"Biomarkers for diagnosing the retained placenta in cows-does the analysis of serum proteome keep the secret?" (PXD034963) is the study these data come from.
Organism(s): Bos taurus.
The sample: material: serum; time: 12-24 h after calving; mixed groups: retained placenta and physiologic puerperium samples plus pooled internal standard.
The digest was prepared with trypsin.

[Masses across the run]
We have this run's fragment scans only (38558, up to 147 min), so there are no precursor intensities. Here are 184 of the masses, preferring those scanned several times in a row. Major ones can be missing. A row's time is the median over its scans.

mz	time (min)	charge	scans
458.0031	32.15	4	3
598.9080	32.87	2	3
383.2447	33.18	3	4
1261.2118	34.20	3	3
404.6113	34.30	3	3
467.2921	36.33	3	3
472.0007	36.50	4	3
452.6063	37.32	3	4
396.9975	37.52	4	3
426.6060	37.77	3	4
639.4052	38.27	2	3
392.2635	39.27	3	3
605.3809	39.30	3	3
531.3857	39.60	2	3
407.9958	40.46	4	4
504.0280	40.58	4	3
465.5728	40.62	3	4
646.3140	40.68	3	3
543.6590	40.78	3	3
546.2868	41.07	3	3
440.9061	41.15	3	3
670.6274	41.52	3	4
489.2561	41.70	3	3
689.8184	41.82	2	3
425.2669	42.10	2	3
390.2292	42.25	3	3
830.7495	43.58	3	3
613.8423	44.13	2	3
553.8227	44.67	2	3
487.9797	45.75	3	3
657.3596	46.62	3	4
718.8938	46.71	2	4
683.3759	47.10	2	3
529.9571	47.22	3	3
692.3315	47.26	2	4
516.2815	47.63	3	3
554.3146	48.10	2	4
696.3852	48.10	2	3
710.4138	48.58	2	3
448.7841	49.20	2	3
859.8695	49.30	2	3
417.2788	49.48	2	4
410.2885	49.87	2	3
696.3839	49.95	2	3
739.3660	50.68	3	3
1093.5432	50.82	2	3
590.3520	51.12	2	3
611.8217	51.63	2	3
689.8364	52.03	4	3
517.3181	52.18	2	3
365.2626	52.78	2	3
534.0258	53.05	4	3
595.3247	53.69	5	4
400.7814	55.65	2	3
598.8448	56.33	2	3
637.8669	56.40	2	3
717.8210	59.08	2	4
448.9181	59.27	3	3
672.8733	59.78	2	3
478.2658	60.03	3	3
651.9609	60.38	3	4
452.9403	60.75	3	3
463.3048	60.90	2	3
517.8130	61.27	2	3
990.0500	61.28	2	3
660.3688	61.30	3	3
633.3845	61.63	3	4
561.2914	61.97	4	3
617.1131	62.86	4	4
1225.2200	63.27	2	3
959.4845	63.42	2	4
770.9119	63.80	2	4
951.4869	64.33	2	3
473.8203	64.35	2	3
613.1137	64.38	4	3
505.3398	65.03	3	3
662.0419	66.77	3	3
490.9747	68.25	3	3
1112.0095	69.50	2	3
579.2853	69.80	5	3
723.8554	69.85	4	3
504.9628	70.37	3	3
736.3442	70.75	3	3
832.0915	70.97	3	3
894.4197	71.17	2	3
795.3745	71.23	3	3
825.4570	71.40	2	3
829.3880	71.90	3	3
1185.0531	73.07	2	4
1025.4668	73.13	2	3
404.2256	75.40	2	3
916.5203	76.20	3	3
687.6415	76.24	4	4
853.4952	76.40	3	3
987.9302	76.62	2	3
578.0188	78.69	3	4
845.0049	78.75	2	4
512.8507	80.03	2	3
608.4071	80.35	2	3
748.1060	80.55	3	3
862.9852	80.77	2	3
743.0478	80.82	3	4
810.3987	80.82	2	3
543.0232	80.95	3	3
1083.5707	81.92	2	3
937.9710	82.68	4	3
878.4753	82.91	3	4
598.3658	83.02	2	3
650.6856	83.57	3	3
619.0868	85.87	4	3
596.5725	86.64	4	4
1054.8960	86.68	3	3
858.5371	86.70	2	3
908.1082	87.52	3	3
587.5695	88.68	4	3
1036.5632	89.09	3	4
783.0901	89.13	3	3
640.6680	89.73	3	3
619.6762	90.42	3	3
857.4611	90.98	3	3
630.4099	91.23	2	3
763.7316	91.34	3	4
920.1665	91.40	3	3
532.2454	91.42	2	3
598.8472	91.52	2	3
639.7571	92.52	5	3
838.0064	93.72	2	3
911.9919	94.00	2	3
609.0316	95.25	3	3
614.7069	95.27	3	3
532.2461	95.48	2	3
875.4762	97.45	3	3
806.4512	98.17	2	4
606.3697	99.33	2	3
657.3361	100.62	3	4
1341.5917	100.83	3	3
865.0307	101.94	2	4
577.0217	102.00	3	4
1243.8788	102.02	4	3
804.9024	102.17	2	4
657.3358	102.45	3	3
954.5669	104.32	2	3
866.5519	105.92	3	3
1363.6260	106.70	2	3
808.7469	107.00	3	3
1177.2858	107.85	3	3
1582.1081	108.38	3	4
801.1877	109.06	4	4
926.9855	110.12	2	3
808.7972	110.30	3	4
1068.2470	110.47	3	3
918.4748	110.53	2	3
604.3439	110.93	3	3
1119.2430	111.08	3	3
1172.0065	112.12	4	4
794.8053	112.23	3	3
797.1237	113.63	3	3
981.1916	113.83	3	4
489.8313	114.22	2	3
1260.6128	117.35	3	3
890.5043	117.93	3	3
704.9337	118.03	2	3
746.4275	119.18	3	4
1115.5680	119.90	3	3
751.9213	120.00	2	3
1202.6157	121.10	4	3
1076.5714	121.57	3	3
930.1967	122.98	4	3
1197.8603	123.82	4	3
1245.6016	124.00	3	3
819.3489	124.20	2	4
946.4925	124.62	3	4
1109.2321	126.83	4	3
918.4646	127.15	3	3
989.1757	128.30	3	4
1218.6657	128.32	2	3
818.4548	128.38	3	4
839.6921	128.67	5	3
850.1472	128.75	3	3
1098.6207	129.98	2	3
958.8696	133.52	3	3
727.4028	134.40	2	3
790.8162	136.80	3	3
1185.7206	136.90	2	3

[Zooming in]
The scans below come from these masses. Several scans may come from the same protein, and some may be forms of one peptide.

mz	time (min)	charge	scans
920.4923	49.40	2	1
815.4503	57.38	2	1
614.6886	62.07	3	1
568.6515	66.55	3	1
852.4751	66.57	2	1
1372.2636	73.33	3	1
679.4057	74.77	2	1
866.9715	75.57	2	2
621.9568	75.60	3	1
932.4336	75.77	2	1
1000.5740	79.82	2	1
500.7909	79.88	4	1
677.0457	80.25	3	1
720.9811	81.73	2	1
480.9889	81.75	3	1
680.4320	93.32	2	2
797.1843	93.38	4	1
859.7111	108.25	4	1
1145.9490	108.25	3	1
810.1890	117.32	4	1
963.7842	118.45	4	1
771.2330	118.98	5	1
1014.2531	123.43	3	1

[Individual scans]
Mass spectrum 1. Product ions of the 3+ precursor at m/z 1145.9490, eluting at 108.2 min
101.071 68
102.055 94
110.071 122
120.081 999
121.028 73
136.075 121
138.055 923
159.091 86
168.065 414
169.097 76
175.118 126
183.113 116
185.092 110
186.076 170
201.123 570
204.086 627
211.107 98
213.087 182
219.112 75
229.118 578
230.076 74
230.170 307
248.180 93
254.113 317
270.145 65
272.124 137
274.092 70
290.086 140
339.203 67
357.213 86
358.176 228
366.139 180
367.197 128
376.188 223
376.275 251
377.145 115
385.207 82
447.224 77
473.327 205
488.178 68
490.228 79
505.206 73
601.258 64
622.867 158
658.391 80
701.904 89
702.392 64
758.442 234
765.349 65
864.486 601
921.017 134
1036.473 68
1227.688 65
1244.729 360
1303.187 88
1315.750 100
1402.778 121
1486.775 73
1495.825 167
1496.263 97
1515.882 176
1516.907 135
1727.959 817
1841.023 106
Suggested sequence: EVFAPSSIFQDNFLIPDISAPGTWK(+229.16)ISAR
Certainty: highly likely
Alternative assignments: nothing close
From: a variant or close relative of Complement C4 (C4, P01030)
What each peak is: 120.08 is F immonium, 1727.96 is y14+, 864.49 is y14++, 229.12 is b2+, 201.12 is a2+, 1244.73 is y9+, 254.11 is internal PSS-H2O, 230.17 is cleaved tag, 758.44 is y12++, 358.18 is b3-H2O+, 376.19 is b3+, 213.09 is internal PD, 1515.88 is y12+, 622.87 is y9++, 272.12 is internal PSS, 921.02 is y15++, 175.12 is y1+, 1402.78 is y11+, 377.15 is internal DNF, 185.09 is internal PS, 1841.02 is y15+, 1315.75 is y10+, 211.11 is b2-H2O+, 102.06 is a1+, 701.90 is y11++, 1303.19 is y21++, 159.09 is W immonium, 385.21 is internal PSSI, 658.39 is y10++, 490.23 is internal DNFL, 447.22 is b4+, 169.10 is internal AP, 219.11 is internal FA, 230.08 is internal DN, 505.21 is internal FQDN, 1486.78 is b25-H2O++, 101.07 is Q immonium, 1227.69 is y9-NH3+

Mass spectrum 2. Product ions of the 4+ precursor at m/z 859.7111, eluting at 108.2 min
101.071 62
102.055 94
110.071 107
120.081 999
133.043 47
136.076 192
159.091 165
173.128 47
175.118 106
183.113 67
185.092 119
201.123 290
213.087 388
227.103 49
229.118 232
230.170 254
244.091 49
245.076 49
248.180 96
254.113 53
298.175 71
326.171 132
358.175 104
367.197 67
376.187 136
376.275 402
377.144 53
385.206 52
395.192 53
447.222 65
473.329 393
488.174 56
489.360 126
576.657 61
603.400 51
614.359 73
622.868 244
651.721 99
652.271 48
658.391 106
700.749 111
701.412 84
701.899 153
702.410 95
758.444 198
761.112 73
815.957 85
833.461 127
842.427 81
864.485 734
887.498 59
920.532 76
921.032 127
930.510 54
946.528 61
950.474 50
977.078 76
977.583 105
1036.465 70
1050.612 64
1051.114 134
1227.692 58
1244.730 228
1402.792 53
The same neutral mass as scan 1, in a different charge state and at about the same time. Shared peaks include scan 1's y9+, y9++, y10++, y11+, y11++, y12++, y14++ and y15++.
Suggested sequence: EVFAPSSIFQDNFLIPDISAPGTWK(+229.16)ISAR
Certainty: highly likely
Alternative assignments: nothing close
From: a variant or close relative of Complement C4 (C4, P01030)
What each peak is: 120.08 is F immonium, 864.49 is y14++, 213.09 is internal PD, 201.12 is a2+, 230.17 is cleaved tag, 622.87 is y9++, 229.12 is b2+, 1244.73 is y9+, 758.44 is y12++, 159.09 is W immonium, 701.90 is y11++, 376.19 is b3+, 1051.11 is y17++, 326.17 is internal IPD, 921.03 is y15++, 185.09 is internal PS, 175.12 is y1+, 658.39 is y10++, 977.58 is y16++, 358.18 is b3-H2O+, 702.41 is internal GTWK(+229.16), 102.06 is a1+, 815.96 is y13++, 614.36 is y15+++, 447.22 is b4+, 101.07 is Q immonium, 576.66 is y14+++, 1227.69 is y9-NH3+, 377.14 is internal DNF, 1402.79 is y11+, 385.21 is internal PSSI, 244.09 is internal QD

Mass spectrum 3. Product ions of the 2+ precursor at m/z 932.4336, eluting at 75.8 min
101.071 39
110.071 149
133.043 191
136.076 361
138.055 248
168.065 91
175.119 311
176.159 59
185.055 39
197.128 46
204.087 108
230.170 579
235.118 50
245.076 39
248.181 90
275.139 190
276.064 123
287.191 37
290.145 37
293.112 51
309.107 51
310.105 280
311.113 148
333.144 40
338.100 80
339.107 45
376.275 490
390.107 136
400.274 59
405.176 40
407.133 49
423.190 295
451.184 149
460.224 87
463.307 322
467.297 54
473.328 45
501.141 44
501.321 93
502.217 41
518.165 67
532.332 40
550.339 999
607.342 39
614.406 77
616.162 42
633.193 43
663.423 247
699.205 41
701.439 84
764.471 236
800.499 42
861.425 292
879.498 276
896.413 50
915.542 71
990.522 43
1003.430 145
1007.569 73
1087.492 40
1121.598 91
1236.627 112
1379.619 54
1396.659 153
Suggested sequence: (+229.16)-DDGSFHDPFPVMDR
Certainty: highly likely
Alternative assignments: nothing close
From: a variant or close relative of Complement C4 (C4, P01030)
What each peak is: 230.17 is cleaved tag, 175.12 is y1+, 861.43 is y7+, 110.07 is H immonium, 1003.43 is b7+, 460.22 is b2+, 502.22 is b7++, 290.15 is y2+

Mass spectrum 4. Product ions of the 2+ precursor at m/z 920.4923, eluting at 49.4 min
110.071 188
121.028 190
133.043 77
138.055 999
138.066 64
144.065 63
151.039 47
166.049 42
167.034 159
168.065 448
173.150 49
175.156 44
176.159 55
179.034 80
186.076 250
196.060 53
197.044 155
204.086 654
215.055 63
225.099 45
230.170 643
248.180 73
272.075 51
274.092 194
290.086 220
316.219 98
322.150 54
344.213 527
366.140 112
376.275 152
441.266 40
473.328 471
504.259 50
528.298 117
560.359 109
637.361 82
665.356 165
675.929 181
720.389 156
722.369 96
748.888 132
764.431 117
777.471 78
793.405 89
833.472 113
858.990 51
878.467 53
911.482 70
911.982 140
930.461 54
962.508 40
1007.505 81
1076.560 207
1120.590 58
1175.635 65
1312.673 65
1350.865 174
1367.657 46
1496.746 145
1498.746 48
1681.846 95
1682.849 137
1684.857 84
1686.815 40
Suggested sequence: (+229.16)-NPSHVNELC(+57.02)SPK(+229.16)
Certainty: almost certain
Alternative assignments: nothing close
From: Complement C4 (C4, P01030)
What each peak is: 230.17 is cleaved tag, 344.21 is b1+, 473.33 is y2+, 1076.56 is y7+, 110.07 is H immonium, 665.36 is b4+, 720.39 is y4+, 376.28 is y1+, 911.98 is p-NH3++, 748.89 is y11++, 764.43 is b5+, 528.30 is b3+, 833.47 is y5+, 560.36 is y3+, 316.22 is a1+, 637.36 is a4+, 1007.51 is b7+, 133.04 is C(cam) immonium, 911.48 is p-H2O++, 1175.64 is y8+, 1120.59 is b8+, 322.15 is internal PSH, 878.47 is b6+, 504.26 is b7++, 1367.66 is b10+, 441.27 is b2+, 962.51 is y6+

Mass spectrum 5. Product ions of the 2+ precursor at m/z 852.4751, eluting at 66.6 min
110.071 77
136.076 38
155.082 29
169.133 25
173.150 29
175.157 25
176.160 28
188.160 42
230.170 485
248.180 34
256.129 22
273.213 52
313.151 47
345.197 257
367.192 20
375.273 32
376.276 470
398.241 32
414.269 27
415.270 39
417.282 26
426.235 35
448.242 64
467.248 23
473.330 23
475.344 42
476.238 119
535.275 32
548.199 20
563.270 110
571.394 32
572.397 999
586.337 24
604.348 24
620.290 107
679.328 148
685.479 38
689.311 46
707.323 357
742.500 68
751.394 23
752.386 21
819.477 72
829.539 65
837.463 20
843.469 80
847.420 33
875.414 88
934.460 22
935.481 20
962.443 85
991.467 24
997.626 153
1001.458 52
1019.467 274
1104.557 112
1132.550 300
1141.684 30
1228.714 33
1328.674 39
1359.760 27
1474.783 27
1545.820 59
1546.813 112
Suggested sequence: (+229.16)-DMSGSPASGIPVK(+229.16)
Certainty: almost certain
Alternative assignments: nothing close
From: a variant or close relative of Complement C4 (C4, P01030)
What each peak is: 572.40 is y3+, 230.17 is cleaved tag, 376.28 is y1+, 707.32 is b5+, 1132.55 is b10+, 1019.47 is b9+, 345.20 is b1+, 997.63 is y8+, 679.33 is a5+, 476.24 is b2+, 1104.56 is a10+, 563.27 is b3+, 620.29 is b4+, 875.41 is b7+, 962.44 is b8+, 843.47 is p-H2O++, 742.50 is y5+, 829.54 is y6+, 448.24 is a2+, 1001.46 is b9-H2O+, 313.15 is internal GSPA, 689.31 is b5-H2O+, 475.34 is y2+, 415.27 is y6++, 1328.67 is b12+, 685.48 is y4+, 426.24 is internal PASGI, 847.42 is a7+, 1228.71 is y11+, 535.28 is a3+, 1141.68 is y10+, 1359.76 is y12+, 991.47 is a9+, 256.13 is internal SPA

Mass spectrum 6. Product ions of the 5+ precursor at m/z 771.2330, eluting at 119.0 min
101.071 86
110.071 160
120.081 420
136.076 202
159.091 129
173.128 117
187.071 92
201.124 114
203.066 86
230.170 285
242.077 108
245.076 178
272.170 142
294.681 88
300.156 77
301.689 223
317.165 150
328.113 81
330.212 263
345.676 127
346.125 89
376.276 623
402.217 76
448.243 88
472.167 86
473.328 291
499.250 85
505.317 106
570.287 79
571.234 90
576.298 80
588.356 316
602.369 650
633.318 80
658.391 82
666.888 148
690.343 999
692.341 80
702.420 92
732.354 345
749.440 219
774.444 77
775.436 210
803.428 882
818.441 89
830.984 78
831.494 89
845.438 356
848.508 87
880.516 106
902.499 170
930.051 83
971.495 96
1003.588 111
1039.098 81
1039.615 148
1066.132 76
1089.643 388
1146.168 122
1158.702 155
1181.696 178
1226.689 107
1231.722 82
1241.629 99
Suggested sequence: (+229.16)-SMQGGLVGSDETVALTAFVVIALHHGLAVFPEK(+229.16)
Certainty: highly likely
Alternative assignments: nothing close
From: a variant or close relative of Complement C4 (C4, P01030)
What each peak is: 690.34 is b5+, 803.43 is b6+, 602.37 is y3+, 376.28 is y1+, 120.08 is F immonium, 1089.64 is y8+, 230.17 is cleaved tag, 301.69 is y3++, 749.44 is y4+, 775.44 is a6+, 245.08 is internal DE, 1181.70 is y20++, 902.50 is b7+, 110.07 is H immonium, 1146.17 is y19++, 173.13 is internal TV-CO, 201.12 is internal TV, 1003.59 is y16++, 1226.69 is y9+, 880.52 is y14++, 505.32 is y2+, 831.49 is y5-NH3+, 346.13 is internal DET, 448.24 is b2+, 848.51 is y5+, 101.07 is Q immonium, 203.07 is internal SD, 930.05 is y15++, 328.11 is internal DET-H2O, 1039.10 is y17++, 633.32 is b4+, 576.30 is b3+, 830.98 is y13++, 774.44 is y12++

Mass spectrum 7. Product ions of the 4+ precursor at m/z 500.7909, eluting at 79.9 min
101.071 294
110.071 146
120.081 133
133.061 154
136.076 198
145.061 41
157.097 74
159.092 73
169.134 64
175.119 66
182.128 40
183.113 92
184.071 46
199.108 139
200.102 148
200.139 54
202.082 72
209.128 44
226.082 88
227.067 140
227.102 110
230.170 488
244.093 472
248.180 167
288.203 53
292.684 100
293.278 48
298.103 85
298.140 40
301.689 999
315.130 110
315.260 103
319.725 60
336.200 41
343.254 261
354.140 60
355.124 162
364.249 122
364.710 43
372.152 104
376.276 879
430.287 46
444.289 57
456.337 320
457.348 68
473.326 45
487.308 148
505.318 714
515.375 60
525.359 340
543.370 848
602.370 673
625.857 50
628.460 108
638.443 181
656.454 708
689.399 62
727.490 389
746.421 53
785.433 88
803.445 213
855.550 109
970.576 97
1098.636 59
Suggested sequence: (+229.16)-ILSLAQDQVGGSPEK(+229.16)
Certainty: almost certain
Alternative assignments: nothing close
From: a variant or close relative of Complement C4 (C4, P01030)
What each peak is: 301.69 is y3++, 376.28 is y1+, 543.37 is b3+, 505.32 is y2+, 656.45 is b4+, 602.37 is y3+, 230.17 is cleaved tag, 244.09 is internal QD, 727.49 is b5+, 525.36 is b3-H2O+, 456.34 is b2+, 101.07 is Q immonium, 343.25 is b1+, 803.45 is y6+, 638.44 is b4-H2O+, 487.31 is y2-H2O+, 200.10 is internal AQ, 199.11 is internal PE-CO, 227.10 is internal PE, 315.13 is internal AQD, 855.55 is b6+, 628.46 is a4+, 372.15 is internal QDQ, 315.26 is a1+, 292.68 is y3-H2O++, 970.58 is b7+, 785.43 is y6-H2O+, 157.10 is internal VG, 202.08 is internal GGS, 689.40 is y4+, 515.38 is a3+, 1098.64 is b8+, 746.42 is y5+, 184.07 is internal GGS-H2O, 364.71 is y5-H2O++, 145.06 is internal GS, 336.20 is y4-H2O++

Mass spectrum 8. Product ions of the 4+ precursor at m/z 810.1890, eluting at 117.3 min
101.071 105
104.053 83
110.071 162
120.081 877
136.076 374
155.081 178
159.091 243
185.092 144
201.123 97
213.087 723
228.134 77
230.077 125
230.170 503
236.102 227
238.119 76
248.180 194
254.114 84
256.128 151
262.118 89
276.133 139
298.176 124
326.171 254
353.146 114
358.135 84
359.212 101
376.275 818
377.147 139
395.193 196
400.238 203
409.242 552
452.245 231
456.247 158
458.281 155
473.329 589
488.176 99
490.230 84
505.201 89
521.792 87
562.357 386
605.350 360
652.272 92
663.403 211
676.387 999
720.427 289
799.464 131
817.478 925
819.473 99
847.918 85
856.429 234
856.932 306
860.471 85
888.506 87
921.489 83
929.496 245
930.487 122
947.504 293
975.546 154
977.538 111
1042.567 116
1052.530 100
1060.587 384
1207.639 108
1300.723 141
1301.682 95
Suggested sequence: (+229.16)-EVFAPSSIFQDNFLIPDISAPGTWK(+229.16)
Certainty: almost certain
Alternative assignments: nothing close
From: a variant or close relative of Complement C4 (C4, P01030)
What each peak is: 676.39 is b4+, 817.48 is y5+, 120.08 is F immonium, 376.28 is y1+, 213.09 is internal PD, 409.24 is y5++, 230.17 is cleaved tag, 562.36 is y2+, 1060.59 is b8+, 605.35 is b3+, 947.50 is b7+, 720.43 is y4+, 326.17 is internal IPD, 929.50 is b7-H2O+, 159.09 is W immonium, 663.40 is y3+, 400.24 is y5-H2O++, 155.08 is internal PG, 458.28 is b2+, 975.55 is y7+, 256.13 is internal APS, 185.09 is internal PS, 276.13 is internal FQ, 377.15 is internal DNF, 799.46 is y5-H2O+, 230.08 is internal DN, 101.07 is Q immonium, 359.21 is b1+, 201.12 is internal SI, 505.20 is internal FQDN, 262.12 is internal NF, 888.51 is y6+, 860.47 is b6+, 358.14 is internal QDN, 490.23 is internal DNFL, 238.12 is internal APS-H2O

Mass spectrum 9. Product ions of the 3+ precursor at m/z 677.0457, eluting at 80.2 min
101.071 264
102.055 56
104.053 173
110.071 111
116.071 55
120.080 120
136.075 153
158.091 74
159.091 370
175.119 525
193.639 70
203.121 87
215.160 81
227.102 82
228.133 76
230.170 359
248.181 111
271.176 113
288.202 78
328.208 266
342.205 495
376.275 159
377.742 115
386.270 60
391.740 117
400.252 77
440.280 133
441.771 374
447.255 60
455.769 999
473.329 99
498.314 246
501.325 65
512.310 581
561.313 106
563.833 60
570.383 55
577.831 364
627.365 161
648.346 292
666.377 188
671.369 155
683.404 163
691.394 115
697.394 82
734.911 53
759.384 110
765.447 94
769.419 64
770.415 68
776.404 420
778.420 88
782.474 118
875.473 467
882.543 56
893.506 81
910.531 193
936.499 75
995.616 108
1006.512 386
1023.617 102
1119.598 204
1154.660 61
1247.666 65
Suggested sequence: (+229.16)-RAPEVQLMVQSSWLR
Certainty: almost certain
Alternative assignments: nothing close
From: a variant or close relative of Complement C4 (C4, P01030)
What each peak is: 455.77 is b6++, 512.31 is b7++, 175.12 is y1+, 342.21 is b4++, 875.47 is y7+, 776.40 is y6+, 1006.51 is y8+, 159.09 is W immonium, 577.83 is b8++, 230.17 is cleaved tag, 648.35 is y5+, 101.07 is Q immonium, 1119.60 is y9+, 910.53 is b6+, 666.38 is b4-NH3+, 104.05 is M immonium, 683.40 is b4+, 627.37 is b9++, 671.37 is p-NH3+++, 440.28 is b2-NH3+, 782.47 is b5+, 391.74 is b5++, 691.39 is b10++, 271.18 is y2-NH3+, 759.38 is y6-NH3+, 995.62 is a7+, 561.31 is y4+, 1023.62 is b7+, 765.45 is b5-NH3+, 778.42 is b12++, 227.10 is internal PE, 893.51 is b6-NH3+, 288.20 is y2+, 228.13 is internal VQ, 158.09 is y1-NH3+, 193.64 is b1++, 1247.67 is y10+, 769.42 is b12-H2O++, 1154.66 is b8+, 447.26 is b6-NH3++, 386.27 is b1+, 102.06 is E immonium, 734.91 is b11++

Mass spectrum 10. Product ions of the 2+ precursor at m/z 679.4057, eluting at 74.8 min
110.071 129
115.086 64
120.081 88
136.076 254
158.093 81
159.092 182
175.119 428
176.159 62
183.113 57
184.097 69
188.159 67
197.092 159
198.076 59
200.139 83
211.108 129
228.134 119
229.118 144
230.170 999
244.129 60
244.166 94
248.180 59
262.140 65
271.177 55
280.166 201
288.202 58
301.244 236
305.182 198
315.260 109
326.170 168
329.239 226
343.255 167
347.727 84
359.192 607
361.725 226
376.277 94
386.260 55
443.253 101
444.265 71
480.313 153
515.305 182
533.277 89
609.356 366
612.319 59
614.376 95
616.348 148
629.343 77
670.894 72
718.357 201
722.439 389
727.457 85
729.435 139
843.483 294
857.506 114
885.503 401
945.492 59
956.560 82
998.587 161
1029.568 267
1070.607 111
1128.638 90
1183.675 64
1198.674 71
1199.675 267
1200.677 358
Suggested sequence: (+229.16)-VGETLNLNLR
Certainty: almost certain
Alternative assignments: nothing close
From: a variant or close relative of Complement C4 (C4, P01030)
What each peak is: 230.17 is cleaved tag, 175.12 is y1+, 843.48 is b6+, 1029.57 is y9+, 301.24 is a1+, 329.24 is b1+, 515.31 is b3+, 616.35 is b4+, 729.44 is b5+, 1070.61 is b8+, 956.56 is b7+, 158.09 is y1-NH3+, 670.89 is p-NH3++, 1183.68 is b9+, 288.20 is y2+, 271.18 is y2-NH3+, 386.26 is b2+

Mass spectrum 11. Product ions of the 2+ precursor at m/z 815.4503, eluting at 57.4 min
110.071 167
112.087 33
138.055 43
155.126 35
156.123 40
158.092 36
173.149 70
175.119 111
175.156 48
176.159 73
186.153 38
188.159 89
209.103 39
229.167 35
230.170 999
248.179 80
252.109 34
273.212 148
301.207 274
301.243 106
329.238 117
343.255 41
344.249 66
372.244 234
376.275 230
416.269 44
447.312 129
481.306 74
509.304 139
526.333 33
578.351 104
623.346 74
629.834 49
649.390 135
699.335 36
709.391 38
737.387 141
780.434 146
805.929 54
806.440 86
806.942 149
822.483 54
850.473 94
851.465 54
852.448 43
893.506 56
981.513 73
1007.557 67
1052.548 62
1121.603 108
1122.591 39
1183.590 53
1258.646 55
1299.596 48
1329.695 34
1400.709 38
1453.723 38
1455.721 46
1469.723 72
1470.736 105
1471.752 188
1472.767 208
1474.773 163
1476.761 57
Suggested sequence: (+229.16)-AAHNNLMAMAK(+229.16)
Certainty: almost certain
Alternative assignments: nothing close
From: a variant or close relative of Complement C4 (C4, P01030)
What each peak is: 230.17 is cleaved tag, 301.21 is b1+, 372.24 is b2+, 376.28 is y1+, 110.07 is H immonium, 806.94 is p-NH3++, 273.21 is a1+, 780.43 is y5+, 737.39 is b5+, 509.30 is b3+, 649.39 is y4+, 447.31 is y2+, 1121.60 is y8+, 578.35 is y3+, 850.47 is b6+, 806.44 is p-H2O++, 623.35 is b4+, 481.31 is a3+, 981.51 is b7+, 1007.56 is y7+, 344.25 is a2+, 1052.55 is b8+, 893.51 is y6+, 822.48 is a6+, 1183.59 is b9+, 629.83 is y9++, 209.10 is internal AH, 709.39 is a5+, 252.11 is internal HN, 1329.70 is y10+

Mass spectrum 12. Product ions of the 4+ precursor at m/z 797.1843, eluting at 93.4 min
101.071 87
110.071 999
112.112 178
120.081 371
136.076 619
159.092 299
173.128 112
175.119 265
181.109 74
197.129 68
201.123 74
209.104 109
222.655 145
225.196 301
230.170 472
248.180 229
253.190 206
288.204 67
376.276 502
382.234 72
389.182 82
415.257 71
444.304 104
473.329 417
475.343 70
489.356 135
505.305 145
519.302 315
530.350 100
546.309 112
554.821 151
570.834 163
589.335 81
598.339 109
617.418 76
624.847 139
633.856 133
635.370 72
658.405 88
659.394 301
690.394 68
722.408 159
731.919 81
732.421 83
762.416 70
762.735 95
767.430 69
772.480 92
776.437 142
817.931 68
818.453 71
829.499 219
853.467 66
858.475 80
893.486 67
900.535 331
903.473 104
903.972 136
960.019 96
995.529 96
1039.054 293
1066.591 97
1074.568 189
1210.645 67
Suggested sequence: (+229.16)-ATSGLLGAHASAITAYALSLTEAPEDLRR with an M+1 precursor
Certainty: almost certain
Alternative assignments: nothing close
From: a variant or close relative of Complement C4 (C4, P01030)
What each peak is: 110.07 is H immonium, 136.08 is Y immonium, 230.17 is cleaved tag, 900.54 is b8+, 519.30 is b9++, 659.39 is b5+, 1039.05 is y19++, 175.12 is y1+, 829.50 is b7+, 1074.57 is y20++, 554.82 is b10++, 222.66 is y3++, 776.44 is b15++, 624.85 is b12-H2O++, 903.97 is y16++ M+1, 633.86 is b12++, 173.13 is internal LS-CO, 546.31 is b4+, 209.10 is internal AH, 598.34 is b11++, 903.47 is y16++, 444.30 is y3+, 960.02 is y17++, 995.53 is y18++, 772.48 is b6+, 732.42 is b14-H2O++ M+1, 731.92 is b14-H2O++, 589.34 is b11-H2O++, 201.12 is internal LS, 181.11 is internal AH-CO, 415.26 is internal LSLT, 690.39 is b13++, 893.49 is b17++

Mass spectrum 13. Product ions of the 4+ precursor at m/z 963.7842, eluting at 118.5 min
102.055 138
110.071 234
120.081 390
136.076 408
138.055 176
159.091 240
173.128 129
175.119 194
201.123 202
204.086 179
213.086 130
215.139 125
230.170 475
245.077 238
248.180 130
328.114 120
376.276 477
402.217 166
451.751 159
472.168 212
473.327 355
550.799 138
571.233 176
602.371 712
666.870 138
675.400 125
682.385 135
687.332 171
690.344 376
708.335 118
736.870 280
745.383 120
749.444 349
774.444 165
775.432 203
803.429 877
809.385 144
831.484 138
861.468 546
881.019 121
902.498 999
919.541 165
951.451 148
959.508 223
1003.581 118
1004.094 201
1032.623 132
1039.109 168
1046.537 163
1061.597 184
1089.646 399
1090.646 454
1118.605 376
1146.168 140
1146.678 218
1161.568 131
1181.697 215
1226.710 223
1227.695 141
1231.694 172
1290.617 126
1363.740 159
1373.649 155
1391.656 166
Same neutral mass as scan 6, in a different charge state. Recurring here: scan 6's y4+, y8+, y9+, y12++, y16++, y17++, y19++ and y20++.
Suggested sequence: (+229.16)-SMQGGLVGSDETVALTAFVVIALHHGLAVFPEK(+229.16)
Certainty: almost certain
Alternative assignments: nothing close
From: a variant or close relative of Complement C4 (C4, P01030)
What each peak is: 902.50 is b7+, 803.43 is b6+, 602.37 is y3+, 376.28 is y1+, 230.17 is cleaved tag, 1090.65 is y8+ M+1, 1089.65 is y8+, 120.08 is F immonium, 690.34 is b5+, 749.44 is y4+, 245.08 is internal DE, 110.07 is H immonium, 1226.71 is y9+, 959.51 is b8+, 1146.68 is y19++ M+1, 1181.70 is y20++, 775.43 is a6+, 201.12 is internal TV, 1039.11 is y17++, 1391.66 is b12+, 774.44 is y12++, 919.54 is y6+, 1046.54 is b9+, 1373.65 is b12-H2O+, 1146.17 is y19++, 831.48 is y5-NH3+, 102.06 is E immonium, 682.39 is y10++, 1032.62 is y7+, 1161.57 is b10+, 173.13 is internal TV-CO, 1290.62 is b11+, 215.14 is internal LT, 1003.58 is y16++

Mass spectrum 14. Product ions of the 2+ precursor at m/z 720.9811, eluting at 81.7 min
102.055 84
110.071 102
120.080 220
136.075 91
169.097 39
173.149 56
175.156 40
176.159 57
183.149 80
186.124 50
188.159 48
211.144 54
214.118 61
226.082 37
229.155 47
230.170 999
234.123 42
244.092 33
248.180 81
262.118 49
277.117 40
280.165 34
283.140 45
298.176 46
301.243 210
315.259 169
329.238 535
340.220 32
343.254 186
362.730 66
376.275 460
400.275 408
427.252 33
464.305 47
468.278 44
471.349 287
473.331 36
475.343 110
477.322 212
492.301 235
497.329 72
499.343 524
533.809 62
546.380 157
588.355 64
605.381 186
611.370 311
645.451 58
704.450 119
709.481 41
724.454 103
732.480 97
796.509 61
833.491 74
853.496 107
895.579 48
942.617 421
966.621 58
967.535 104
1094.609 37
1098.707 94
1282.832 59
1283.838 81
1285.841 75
Suggested sequence: (+229.16)-IGVPLSVAVK(+229.16)
Certainty: almost certain
Alternative assignments: nothing close
From: Complement C4 (C4, P01030)
What each peak is: 230.17 is cleaved tag, 499.34 is b3+, 376.28 is y1+, 942.62 is y7+, 400.28 is b2+, 471.35 is a3+, 343.25 is b1+, 315.26 is a1+, 546.38 is y3+, 475.34 is y2+, 732.48 is y5+, 1098.71 is y9+, 796.51 is b6+, 645.45 is y4+, 966.62 is b8+, 895.58 is b7+, 298.18 is internal PLS, 468.28 is internal PLSVA, 709.48 is b5+, 280.17 is internal PLS-H2O

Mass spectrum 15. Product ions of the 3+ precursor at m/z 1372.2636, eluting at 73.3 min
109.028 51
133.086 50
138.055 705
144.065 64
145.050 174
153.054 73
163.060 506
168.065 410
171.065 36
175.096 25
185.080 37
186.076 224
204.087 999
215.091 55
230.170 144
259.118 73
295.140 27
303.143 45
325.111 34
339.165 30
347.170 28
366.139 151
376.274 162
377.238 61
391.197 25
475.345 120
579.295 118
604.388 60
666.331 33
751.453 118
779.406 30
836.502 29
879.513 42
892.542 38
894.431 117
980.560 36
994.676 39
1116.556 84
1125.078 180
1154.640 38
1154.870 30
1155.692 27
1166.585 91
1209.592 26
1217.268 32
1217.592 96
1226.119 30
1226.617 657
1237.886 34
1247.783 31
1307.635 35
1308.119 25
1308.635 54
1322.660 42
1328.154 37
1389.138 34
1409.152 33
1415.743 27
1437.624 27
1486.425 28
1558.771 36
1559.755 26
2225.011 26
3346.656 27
Suggested sequence: (+229.16)-FSDSLDSN(+1864.63)SSTQFEVK(+229.16) with an M+1 precursor
Certainty: highly likely
Alternative assignments: nothing close
From: Complement C4 (C4, P01030)
What each peak is: 204.09 is HexNAc, 138.06 is HexNAc fragment, 1226.62 is Y1++, 168.07 is HexNAc-2H2O, 186.08 is HexNAc-H2O, 1125.08 is Y0++, 376.27 is y1+, 366.14 is HexHexNAc, 230.17 is cleaved tag, 475.35 is y2+, 579.30 is b3+, 751.45 is y4+, 894.43 is b6+, 144.07 is HexNAc fragment, 377.24 is b1+, 604.39 is y3+, 879.51 is y5+, 1154.64 is y8+, 1328.15 is Y2++, 980.56 is y6+, 1409.15 is Y3++, 666.33 is b4+, 779.41 is b5+

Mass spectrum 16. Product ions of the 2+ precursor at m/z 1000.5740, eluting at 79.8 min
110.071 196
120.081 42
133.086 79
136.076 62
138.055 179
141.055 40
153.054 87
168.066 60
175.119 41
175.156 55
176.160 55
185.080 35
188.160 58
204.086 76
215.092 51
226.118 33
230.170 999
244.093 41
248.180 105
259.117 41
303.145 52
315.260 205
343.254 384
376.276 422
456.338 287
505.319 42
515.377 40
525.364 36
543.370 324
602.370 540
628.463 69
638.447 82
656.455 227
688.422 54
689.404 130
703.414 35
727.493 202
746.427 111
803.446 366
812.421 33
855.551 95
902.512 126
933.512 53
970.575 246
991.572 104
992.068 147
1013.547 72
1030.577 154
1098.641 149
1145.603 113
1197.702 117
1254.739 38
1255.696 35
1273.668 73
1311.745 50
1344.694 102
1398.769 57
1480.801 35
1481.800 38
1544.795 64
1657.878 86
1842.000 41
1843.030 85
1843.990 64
Same neutral mass as scan 7, in a different charge state and at about the same time. The peaks in common include that scan's b7+, b8+, y1+, y2+, y3+, y4+, y5+ and y6+.
Suggested sequence: (+229.16)-ILSLAQDQVGGSPEK(+229.16)
Certainty: almost certain
Alternative assignments: nothing close
From: a variant or close relative of Complement C4 (C4, P01030)
What each peak is: 230.17 is cleaved tag, 602.37 is y3+, 376.28 is y1+, 343.25 is b1+, 803.45 is y6+, 543.37 is b3+, 456.34 is b2+, 970.58 is b7+, 656.46 is b4+, 315.26 is a1+, 727.49 is b5+, 1030.58 is y8+, 1098.64 is b8+, 992.07 is p-NH3++, 689.40 is y4+, 902.51 is y7+, 1197.70 is b9+, 1145.60 is y9+, 746.43 is y5+, 991.57 is p-H2O++, 1344.69 is y11+, 855.55 is b6+, 1657.88 is y14+, 638.45 is b4-H2O+, 1273.67 is y10+, 1013.55 is y8-NH3+, 628.46 is a4+, 1544.80 is y13+, 1398.77 is b12+, 1311.75 is b11+, 505.32 is y2+, 244.09 is internal QD, 515.38 is a3+, 1254.74 is b10+, 525.36 is b3-H2O+

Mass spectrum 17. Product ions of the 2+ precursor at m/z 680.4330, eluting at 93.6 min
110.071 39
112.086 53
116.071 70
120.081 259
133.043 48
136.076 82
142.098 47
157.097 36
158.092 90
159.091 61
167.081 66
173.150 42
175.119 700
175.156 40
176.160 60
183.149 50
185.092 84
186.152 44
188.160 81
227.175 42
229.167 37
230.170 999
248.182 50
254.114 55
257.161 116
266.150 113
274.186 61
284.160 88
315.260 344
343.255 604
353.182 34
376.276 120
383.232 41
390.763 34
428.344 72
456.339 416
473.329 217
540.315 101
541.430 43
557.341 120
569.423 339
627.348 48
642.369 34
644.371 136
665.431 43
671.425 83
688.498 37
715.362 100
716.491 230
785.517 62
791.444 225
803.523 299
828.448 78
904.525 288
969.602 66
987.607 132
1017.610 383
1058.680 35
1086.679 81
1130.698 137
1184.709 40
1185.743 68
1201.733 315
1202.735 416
Suggested sequence: (+229.16)-LLLFSPSVVR
Certainty: almost certain
Alternative assignments: nothing close
From: Complement C4 (C4, P01030)
What each peak is: 230.17 is cleaved tag, 175.12 is y1+, 343.26 is b1+, 456.34 is b2+, 1017.61 is y9+, 315.26 is a1+, 569.42 is b3+, 803.52 is b5+, 904.53 is y8+, 120.08 is F immonium, 716.49 is b4+, 791.44 is y7+, 644.37 is y6+, 987.61 is b7+, 557.34 is y5+, 257.16 is y2-NH3+, 266.15 is internal PSV-H2O, 540.32 is y5-NH3+, 158.09 is y1-NH3+, 284.16 is internal PSV, 185.09 is internal SP, 671.43 is p-H2O++, 1086.68 is b8+, 428.34 is a2+, 1185.74 is b9+, 167.08 is internal SP-H2O, 969.60 is b7-H2O+, 785.52 is b5-H2O+, 274.19 is y2+, 112.09 is R-NH3 immonium, 627.35 is y6-NH3+, 541.43 is a3+, 227.18 is internal LL, 383.23 is internal PSVV, 688.50 is a4+, 157.10 is internal SP-CO, 1058.68 is a8+

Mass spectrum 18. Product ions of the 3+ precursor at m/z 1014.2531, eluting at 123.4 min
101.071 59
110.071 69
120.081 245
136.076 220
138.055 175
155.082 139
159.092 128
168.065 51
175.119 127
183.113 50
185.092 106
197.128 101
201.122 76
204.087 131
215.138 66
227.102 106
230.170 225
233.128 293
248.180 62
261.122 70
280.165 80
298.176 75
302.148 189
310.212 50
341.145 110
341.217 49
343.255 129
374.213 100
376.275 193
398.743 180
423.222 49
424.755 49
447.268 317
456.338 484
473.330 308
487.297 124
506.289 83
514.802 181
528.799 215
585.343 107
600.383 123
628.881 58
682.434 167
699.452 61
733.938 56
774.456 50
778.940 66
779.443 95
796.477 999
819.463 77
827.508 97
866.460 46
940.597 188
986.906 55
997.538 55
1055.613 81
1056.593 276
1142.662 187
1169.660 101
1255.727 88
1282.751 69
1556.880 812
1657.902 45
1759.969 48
Suggested sequence: (+229.16)-IIPENPYILTTPGFLSDIQVIIQAR
Certainty: highly likely
Alternative assignments: nothing close
From: Complement C4 (C4, P01030)
What each peak is: 796.48 is b5+, 1556.88 is y14+, 456.34 is b2+, 233.13 is internal PY-CO, 1056.59 is b7+, 120.08 is F immonium, 230.17 is cleaved tag, 136.08 is Y immonium, 302.15 is internal PGF, 940.60 is y8+, 1142.66 is y10+, 682.43 is b4+, 155.08 is internal PG, 343.26 is b1+, 175.12 is y1+, 487.30 is y4+, 600.38 is y5+, 341.15 is internal PEN, 227.10 is internal PE, 197.13 is internal LT-H2O, 1169.66 is b8+, 374.21 is y3+, 827.51 is y7+, 779.44 is b5-NH3+, 1255.73 is y11+, 1055.61 is y9+, 201.12 is internal LS, 261.12 is internal PY, 1282.75 is b9+, 778.94 is y14++, 215.14 is internal LT, 699.45 is y6+, 101.07 is Q immonium, 183.11 is internal LS-H2O, 341.22 is internal IQV, 1657.90 is y15+

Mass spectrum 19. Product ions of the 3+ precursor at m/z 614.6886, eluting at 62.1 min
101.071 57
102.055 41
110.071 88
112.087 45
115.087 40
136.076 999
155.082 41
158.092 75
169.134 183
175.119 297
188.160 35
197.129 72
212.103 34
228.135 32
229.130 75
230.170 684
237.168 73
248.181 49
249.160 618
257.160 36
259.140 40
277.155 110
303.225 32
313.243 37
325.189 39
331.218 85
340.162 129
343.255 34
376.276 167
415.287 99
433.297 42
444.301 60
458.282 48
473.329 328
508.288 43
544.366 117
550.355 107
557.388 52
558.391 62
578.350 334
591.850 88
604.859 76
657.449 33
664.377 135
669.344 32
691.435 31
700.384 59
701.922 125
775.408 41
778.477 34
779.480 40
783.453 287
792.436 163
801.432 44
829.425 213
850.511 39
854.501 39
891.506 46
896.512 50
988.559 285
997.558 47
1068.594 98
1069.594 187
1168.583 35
Suggested sequence: YIYGK(+229.16)PVQGVAYVR
Certainty: almost certain
Alternative assignments: nothing close
From: Complement C4 (C4, P01030)
What each peak is: 136.08 is Y immonium, 230.17 is cleaved tag, 249.16 is a2+, 578.35 is internal YGK(+229.16), 175.12 is y1+, 783.45 is y12++, 988.56 is y9+, 169.13 is internal PV-CO, 792.44 is y7+, 664.38 is y6+, 701.92 is y11++, 277.16 is b2+, 415.29 is internal GK(+229.16), 158.09 is y1-NH3+, 197.13 is internal PV, 101.07 is Q immonium, 891.51 is y8+, 112.09 is R-NH3 immonium, 508.29 is y4+, 775.41 is y7-NH3+, 854.50 is b5+, 325.19 is internal PVQ, 257.16 is y2-NH3+, 228.14 is internal VQ, 691.44 is internal IYGK(+229.16)

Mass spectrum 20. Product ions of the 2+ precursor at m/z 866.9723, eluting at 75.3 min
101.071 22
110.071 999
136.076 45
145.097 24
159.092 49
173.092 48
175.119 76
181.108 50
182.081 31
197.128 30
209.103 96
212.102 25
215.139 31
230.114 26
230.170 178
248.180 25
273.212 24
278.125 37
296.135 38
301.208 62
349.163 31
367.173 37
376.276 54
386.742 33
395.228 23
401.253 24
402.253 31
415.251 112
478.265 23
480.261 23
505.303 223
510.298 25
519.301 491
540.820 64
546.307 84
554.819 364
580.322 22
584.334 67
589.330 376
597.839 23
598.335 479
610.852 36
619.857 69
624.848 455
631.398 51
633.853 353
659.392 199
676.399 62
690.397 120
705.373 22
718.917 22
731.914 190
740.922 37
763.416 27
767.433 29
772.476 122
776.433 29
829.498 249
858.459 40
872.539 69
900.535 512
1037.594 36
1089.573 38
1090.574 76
Suggested sequence: (+229.16)-ATSGLLGAHASAITAY
Certainty: almost certain
Alternative assignments: nothing close
From: a variant or close relative of Complement C4 (C4, P01030)
What each peak is: 110.07 is H immonium, 900.54 is b8+, 519.30 is b9++, 598.34 is b11++, 624.85 is b12-H2O++, 589.33 is b11-H2O++, 554.82 is b10++, 633.85 is b12++, 829.50 is b7+, 659.39 is b5+, 731.91 is b14-H2O++, 230.17 is cleaved tag, 772.48 is b6+, 690.40 is b13++, 209.10 is internal AH, 546.31 is b4+, 872.54 is a8+, 301.21 is b1+, 631.40 is a5+, 181.11 is internal AH-CO, 173.09 is internal TA, 136.08 is Y immonium, 858.46 is p-NH3++, 296.14 is internal HAS, 740.92 is b14++, 278.13 is internal HAS-H2O, 367.17 is internal AHAS, 1037.59 is b9+, 402.25 is b2+, 215.14 is internal IT, 182.08 is y1+, 197.13 is internal IT-H2O, 767.43 is b15-H2O++, 776.43 is b15++, 230.11 is internal ASA, 212.10 is internal ASA-H2O, 510.30 is b9-H2O++, 273.21 is a1+, 145.10 is internal TA-CO

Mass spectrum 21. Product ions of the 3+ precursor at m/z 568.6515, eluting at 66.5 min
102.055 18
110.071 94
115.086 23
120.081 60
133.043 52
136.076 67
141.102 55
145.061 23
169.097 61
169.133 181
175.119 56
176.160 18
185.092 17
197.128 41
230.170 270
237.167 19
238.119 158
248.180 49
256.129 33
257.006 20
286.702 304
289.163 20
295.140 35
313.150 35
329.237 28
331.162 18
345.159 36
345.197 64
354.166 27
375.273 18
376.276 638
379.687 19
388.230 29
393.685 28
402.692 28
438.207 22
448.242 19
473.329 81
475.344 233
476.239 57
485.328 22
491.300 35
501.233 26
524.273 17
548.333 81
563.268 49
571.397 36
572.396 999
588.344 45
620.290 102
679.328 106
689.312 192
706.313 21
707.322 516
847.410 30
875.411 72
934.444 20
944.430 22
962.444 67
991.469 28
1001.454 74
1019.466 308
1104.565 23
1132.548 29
Same neutral mass as scan 5, at another charge and at about the same time. Recurring here: that scan's b5+, b7+, b8+, b9+, b10+, y1+, y2+ and y3+.
Suggested sequence: (+229.16)-DMSGSPASGIPVK(+229.16)
Certainty: almost certain
Alternative assignments: nothing close
From: a variant or close relative of Complement C4 (C4, P01030)
What each peak is: 572.40 is y3+, 376.28 is y1+, 707.32 is b5+, 1019.47 is b9+, 286.70 is y3++, 230.17 is cleaved tag, 475.34 is y2+, 689.31 is b5-H2O+, 169.13 is internal PV-CO, 238.12 is internal SPA-H2O, 679.33 is a5+, 620.29 is b4+, 1001.45 is b9-H2O+, 875.41 is b7+, 962.44 is b8+, 345.20 is b1+, 169.10 is internal PA, 476.24 is b2+, 141.10 is internal PA-CO, 563.27 is b3+, 197.13 is internal PV, 313.15 is internal GSPA, 256.13 is internal SPA, 1132.55 is b10+, 991.47 is a9+, 145.06 is internal SG, 944.43 is b8-H2O+, 934.44 is a8+, 448.24 is a2+, 185.09 is internal SP

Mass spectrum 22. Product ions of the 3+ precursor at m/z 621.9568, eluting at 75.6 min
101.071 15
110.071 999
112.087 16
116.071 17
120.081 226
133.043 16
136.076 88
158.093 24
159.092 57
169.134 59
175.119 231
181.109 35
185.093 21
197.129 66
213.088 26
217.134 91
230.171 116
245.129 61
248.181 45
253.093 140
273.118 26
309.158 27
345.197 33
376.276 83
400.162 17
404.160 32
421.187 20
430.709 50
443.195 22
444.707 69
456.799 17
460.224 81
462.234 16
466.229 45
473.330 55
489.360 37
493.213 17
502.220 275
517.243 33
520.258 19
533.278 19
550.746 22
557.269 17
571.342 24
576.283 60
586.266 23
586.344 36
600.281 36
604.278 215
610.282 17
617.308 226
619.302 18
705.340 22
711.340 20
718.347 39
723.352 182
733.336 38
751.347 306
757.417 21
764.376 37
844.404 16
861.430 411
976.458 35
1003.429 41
Same neutral mass as scan 3, in a different charge state and at about the same time. Shared peaks include that scan's b2+, b7+, b7++, y1+ and y7+.
Suggested sequence: (+229.16)-DDGSFHDPFPVMDR
Certainty: almost certain
Alternative assignments: nothing close
From: a variant or close relative of Complement C4 (C4, P01030)
What each peak is: 110.07 is H immonium, 861.43 is y7+, 751.35 is b5+, 502.22 is b7++, 175.12 is y1+, 120.08 is F immonium, 617.31 is y5+, 604.28 is b4+, 723.35 is a5+, 253.09 is internal HD, 230.17 is cleaved tag, 217.13 is internal PF-CO, 460.22 is b2+, 444.71 is b6++, 197.13 is internal PV, 245.13 is internal PF, 576.28 is a4+, 169.13 is internal PV-CO, 1003.43 is b7+, 733.34 is b5-H2O+, 764.38 is y6+, 600.28 is y5-NH3+, 976.46 is y8+, 517.24 is b3+, 345.20 is b1+, 404.16 is y3-NH3+, 309.16 is y5++, 273.12 is y2-NH3+, 213.09 is internal DP, 158.09 is y1-NH3+, 586.27 is b4-H2O+, 550.75 is b8++, 443.20 is internal PVMD, 185.09 is internal DP-CO, 421.19 is y3+, 520.26 is y4+, 493.21 is b7-H2O++, 400.16 is internal FHD, 844.40 is y7-NH3+, 112.09 is R-NH3 immonium

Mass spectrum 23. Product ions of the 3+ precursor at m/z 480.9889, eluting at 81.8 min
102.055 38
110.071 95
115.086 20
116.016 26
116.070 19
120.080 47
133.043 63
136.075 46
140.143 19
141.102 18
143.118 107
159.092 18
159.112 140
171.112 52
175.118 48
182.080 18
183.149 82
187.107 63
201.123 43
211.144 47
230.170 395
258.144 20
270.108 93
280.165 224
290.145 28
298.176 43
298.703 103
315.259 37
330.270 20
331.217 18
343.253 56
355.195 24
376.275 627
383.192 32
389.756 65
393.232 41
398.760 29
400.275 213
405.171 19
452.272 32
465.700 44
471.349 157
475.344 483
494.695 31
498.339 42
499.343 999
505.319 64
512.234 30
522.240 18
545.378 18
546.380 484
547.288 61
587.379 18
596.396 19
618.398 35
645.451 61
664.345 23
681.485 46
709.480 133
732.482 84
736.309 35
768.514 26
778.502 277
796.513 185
Same neutral mass as scan 14, in a different charge state and at about the same time. Recurring here: scan 14's b3+, b5+, b6+, y1+, y2+, y3+, y4+ and y5+.
Suggested sequence: (+229.16)-IGVPLSVAVK(+229.16)
Certainty: almost certain
Alternative assignments: nothing close
From: Complement C4 (C4, P01030)
What each peak is: 499.34 is b3+, 376.28 is y1+, 546.38 is y3+, 475.34 is y2+, 230.17 is cleaved tag, 778.50 is b6-H2O+, 280.17 is internal PLS-H2O, 400.28 is b2+, 796.51 is b6+, 471.35 is a3+, 159.11 is internal SV-CO, 709.48 is b5+, 143.12 is internal VA-CO, 732.48 is y5+, 183.15 is internal PL-CO, 187.11 is internal SV, 645.45 is y4+, 343.25 is b1+, 171.11 is internal VA, 211.14 is internal PL, 681.49 is a5+, 201.12 is internal LS, 298.18 is internal PLS, 315.26 is a1+, 768.51 is a6+, 258.14 is internal SVA, 596.40 is b4+

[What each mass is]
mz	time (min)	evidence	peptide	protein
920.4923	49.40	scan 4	(+229.16)-NPSHVNELC(+57.02)SPK(+229.16)	C4
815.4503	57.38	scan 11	(+229.16)-AAHNNLMAMAK(+229.16)	a variant or close relative of C4
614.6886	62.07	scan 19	YIYGK(+229.16)PVQGVAYVR	C4
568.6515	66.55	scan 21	(+229.16)-DMSGSPASGIPVK(+229.16)	a variant or close relative of C4
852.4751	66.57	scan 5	(+229.16)-DMSGSPASGIPVK(+229.16)	a variant or close relative of C4
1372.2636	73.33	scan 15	(+229.16)-FSDSLDSN(+1864.63)SSTQFEVK(+229.16) with an M+1 precursor	C4
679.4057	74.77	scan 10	(+229.16)-VGETLNLNLR	a variant or close relative of C4
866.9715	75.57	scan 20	(+229.16)-ATSGLLGAHASAITAY	a variant or close relative of C4
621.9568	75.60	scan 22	(+229.16)-DDGSFHDPFPVMDR	a variant or close relative of C4
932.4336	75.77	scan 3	(+229.16)-DDGSFHDPFPVMDR	a variant or close relative of C4
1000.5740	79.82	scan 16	(+229.16)-ILSLAQDQVGGSPEK(+229.16)	a variant or close relative of C4
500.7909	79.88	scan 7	(+229.16)-ILSLAQDQVGGSPEK(+229.16)	a variant or close relative of C4
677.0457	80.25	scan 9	(+229.16)-RAPEVQLMVQSSWLR	a variant or close relative of C4
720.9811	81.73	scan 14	(+229.16)-IGVPLSVAVK(+229.16)	C4
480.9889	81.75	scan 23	(+229.16)-IGVPLSVAVK(+229.16)	C4
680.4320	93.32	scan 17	(+229.16)-LLLFSPSVVR	C4
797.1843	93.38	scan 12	(+229.16)-ATSGLLGAHASAITAYALSLTEAPEDLRR with an M+1 precursor	a variant or close relative of C4
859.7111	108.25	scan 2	EVFAPSSIFQDNFLIPDISAPGTWK(+229.16)ISAR	a variant or close relative of C4
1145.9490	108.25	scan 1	EVFAPSSIFQDNFLIPDISAPGTWK(+229.16)ISAR	a variant or close relative of C4
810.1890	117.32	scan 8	(+229.16)-EVFAPSSIFQDNFLIPDISAPGTWK(+229.16)	a variant or close relative of C4
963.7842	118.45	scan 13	(+229.16)-SMQGGLVGSDETVALTAFVVIALHHGLAVFPEK(+229.16)	a variant or close relative of C4
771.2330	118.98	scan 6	(+229.16)-SMQGGLVGSDETVALTAFVVIALHHGLAVFPEK(+229.16)	a variant or close relative of C4
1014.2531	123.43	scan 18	(+229.16)-IIPENPYILTTPGFLSDIQVIIQAR	C4

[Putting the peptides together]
- Scans 1, 2, 3, 4, 5, 6, 7, 8, 9, 10, 11, 12, 13, 14, 15, 16, 17, 18, 19, 20, 21, 22 and 23: 17 peptides of Complement C4 (C4, P01030) or of its close relatives.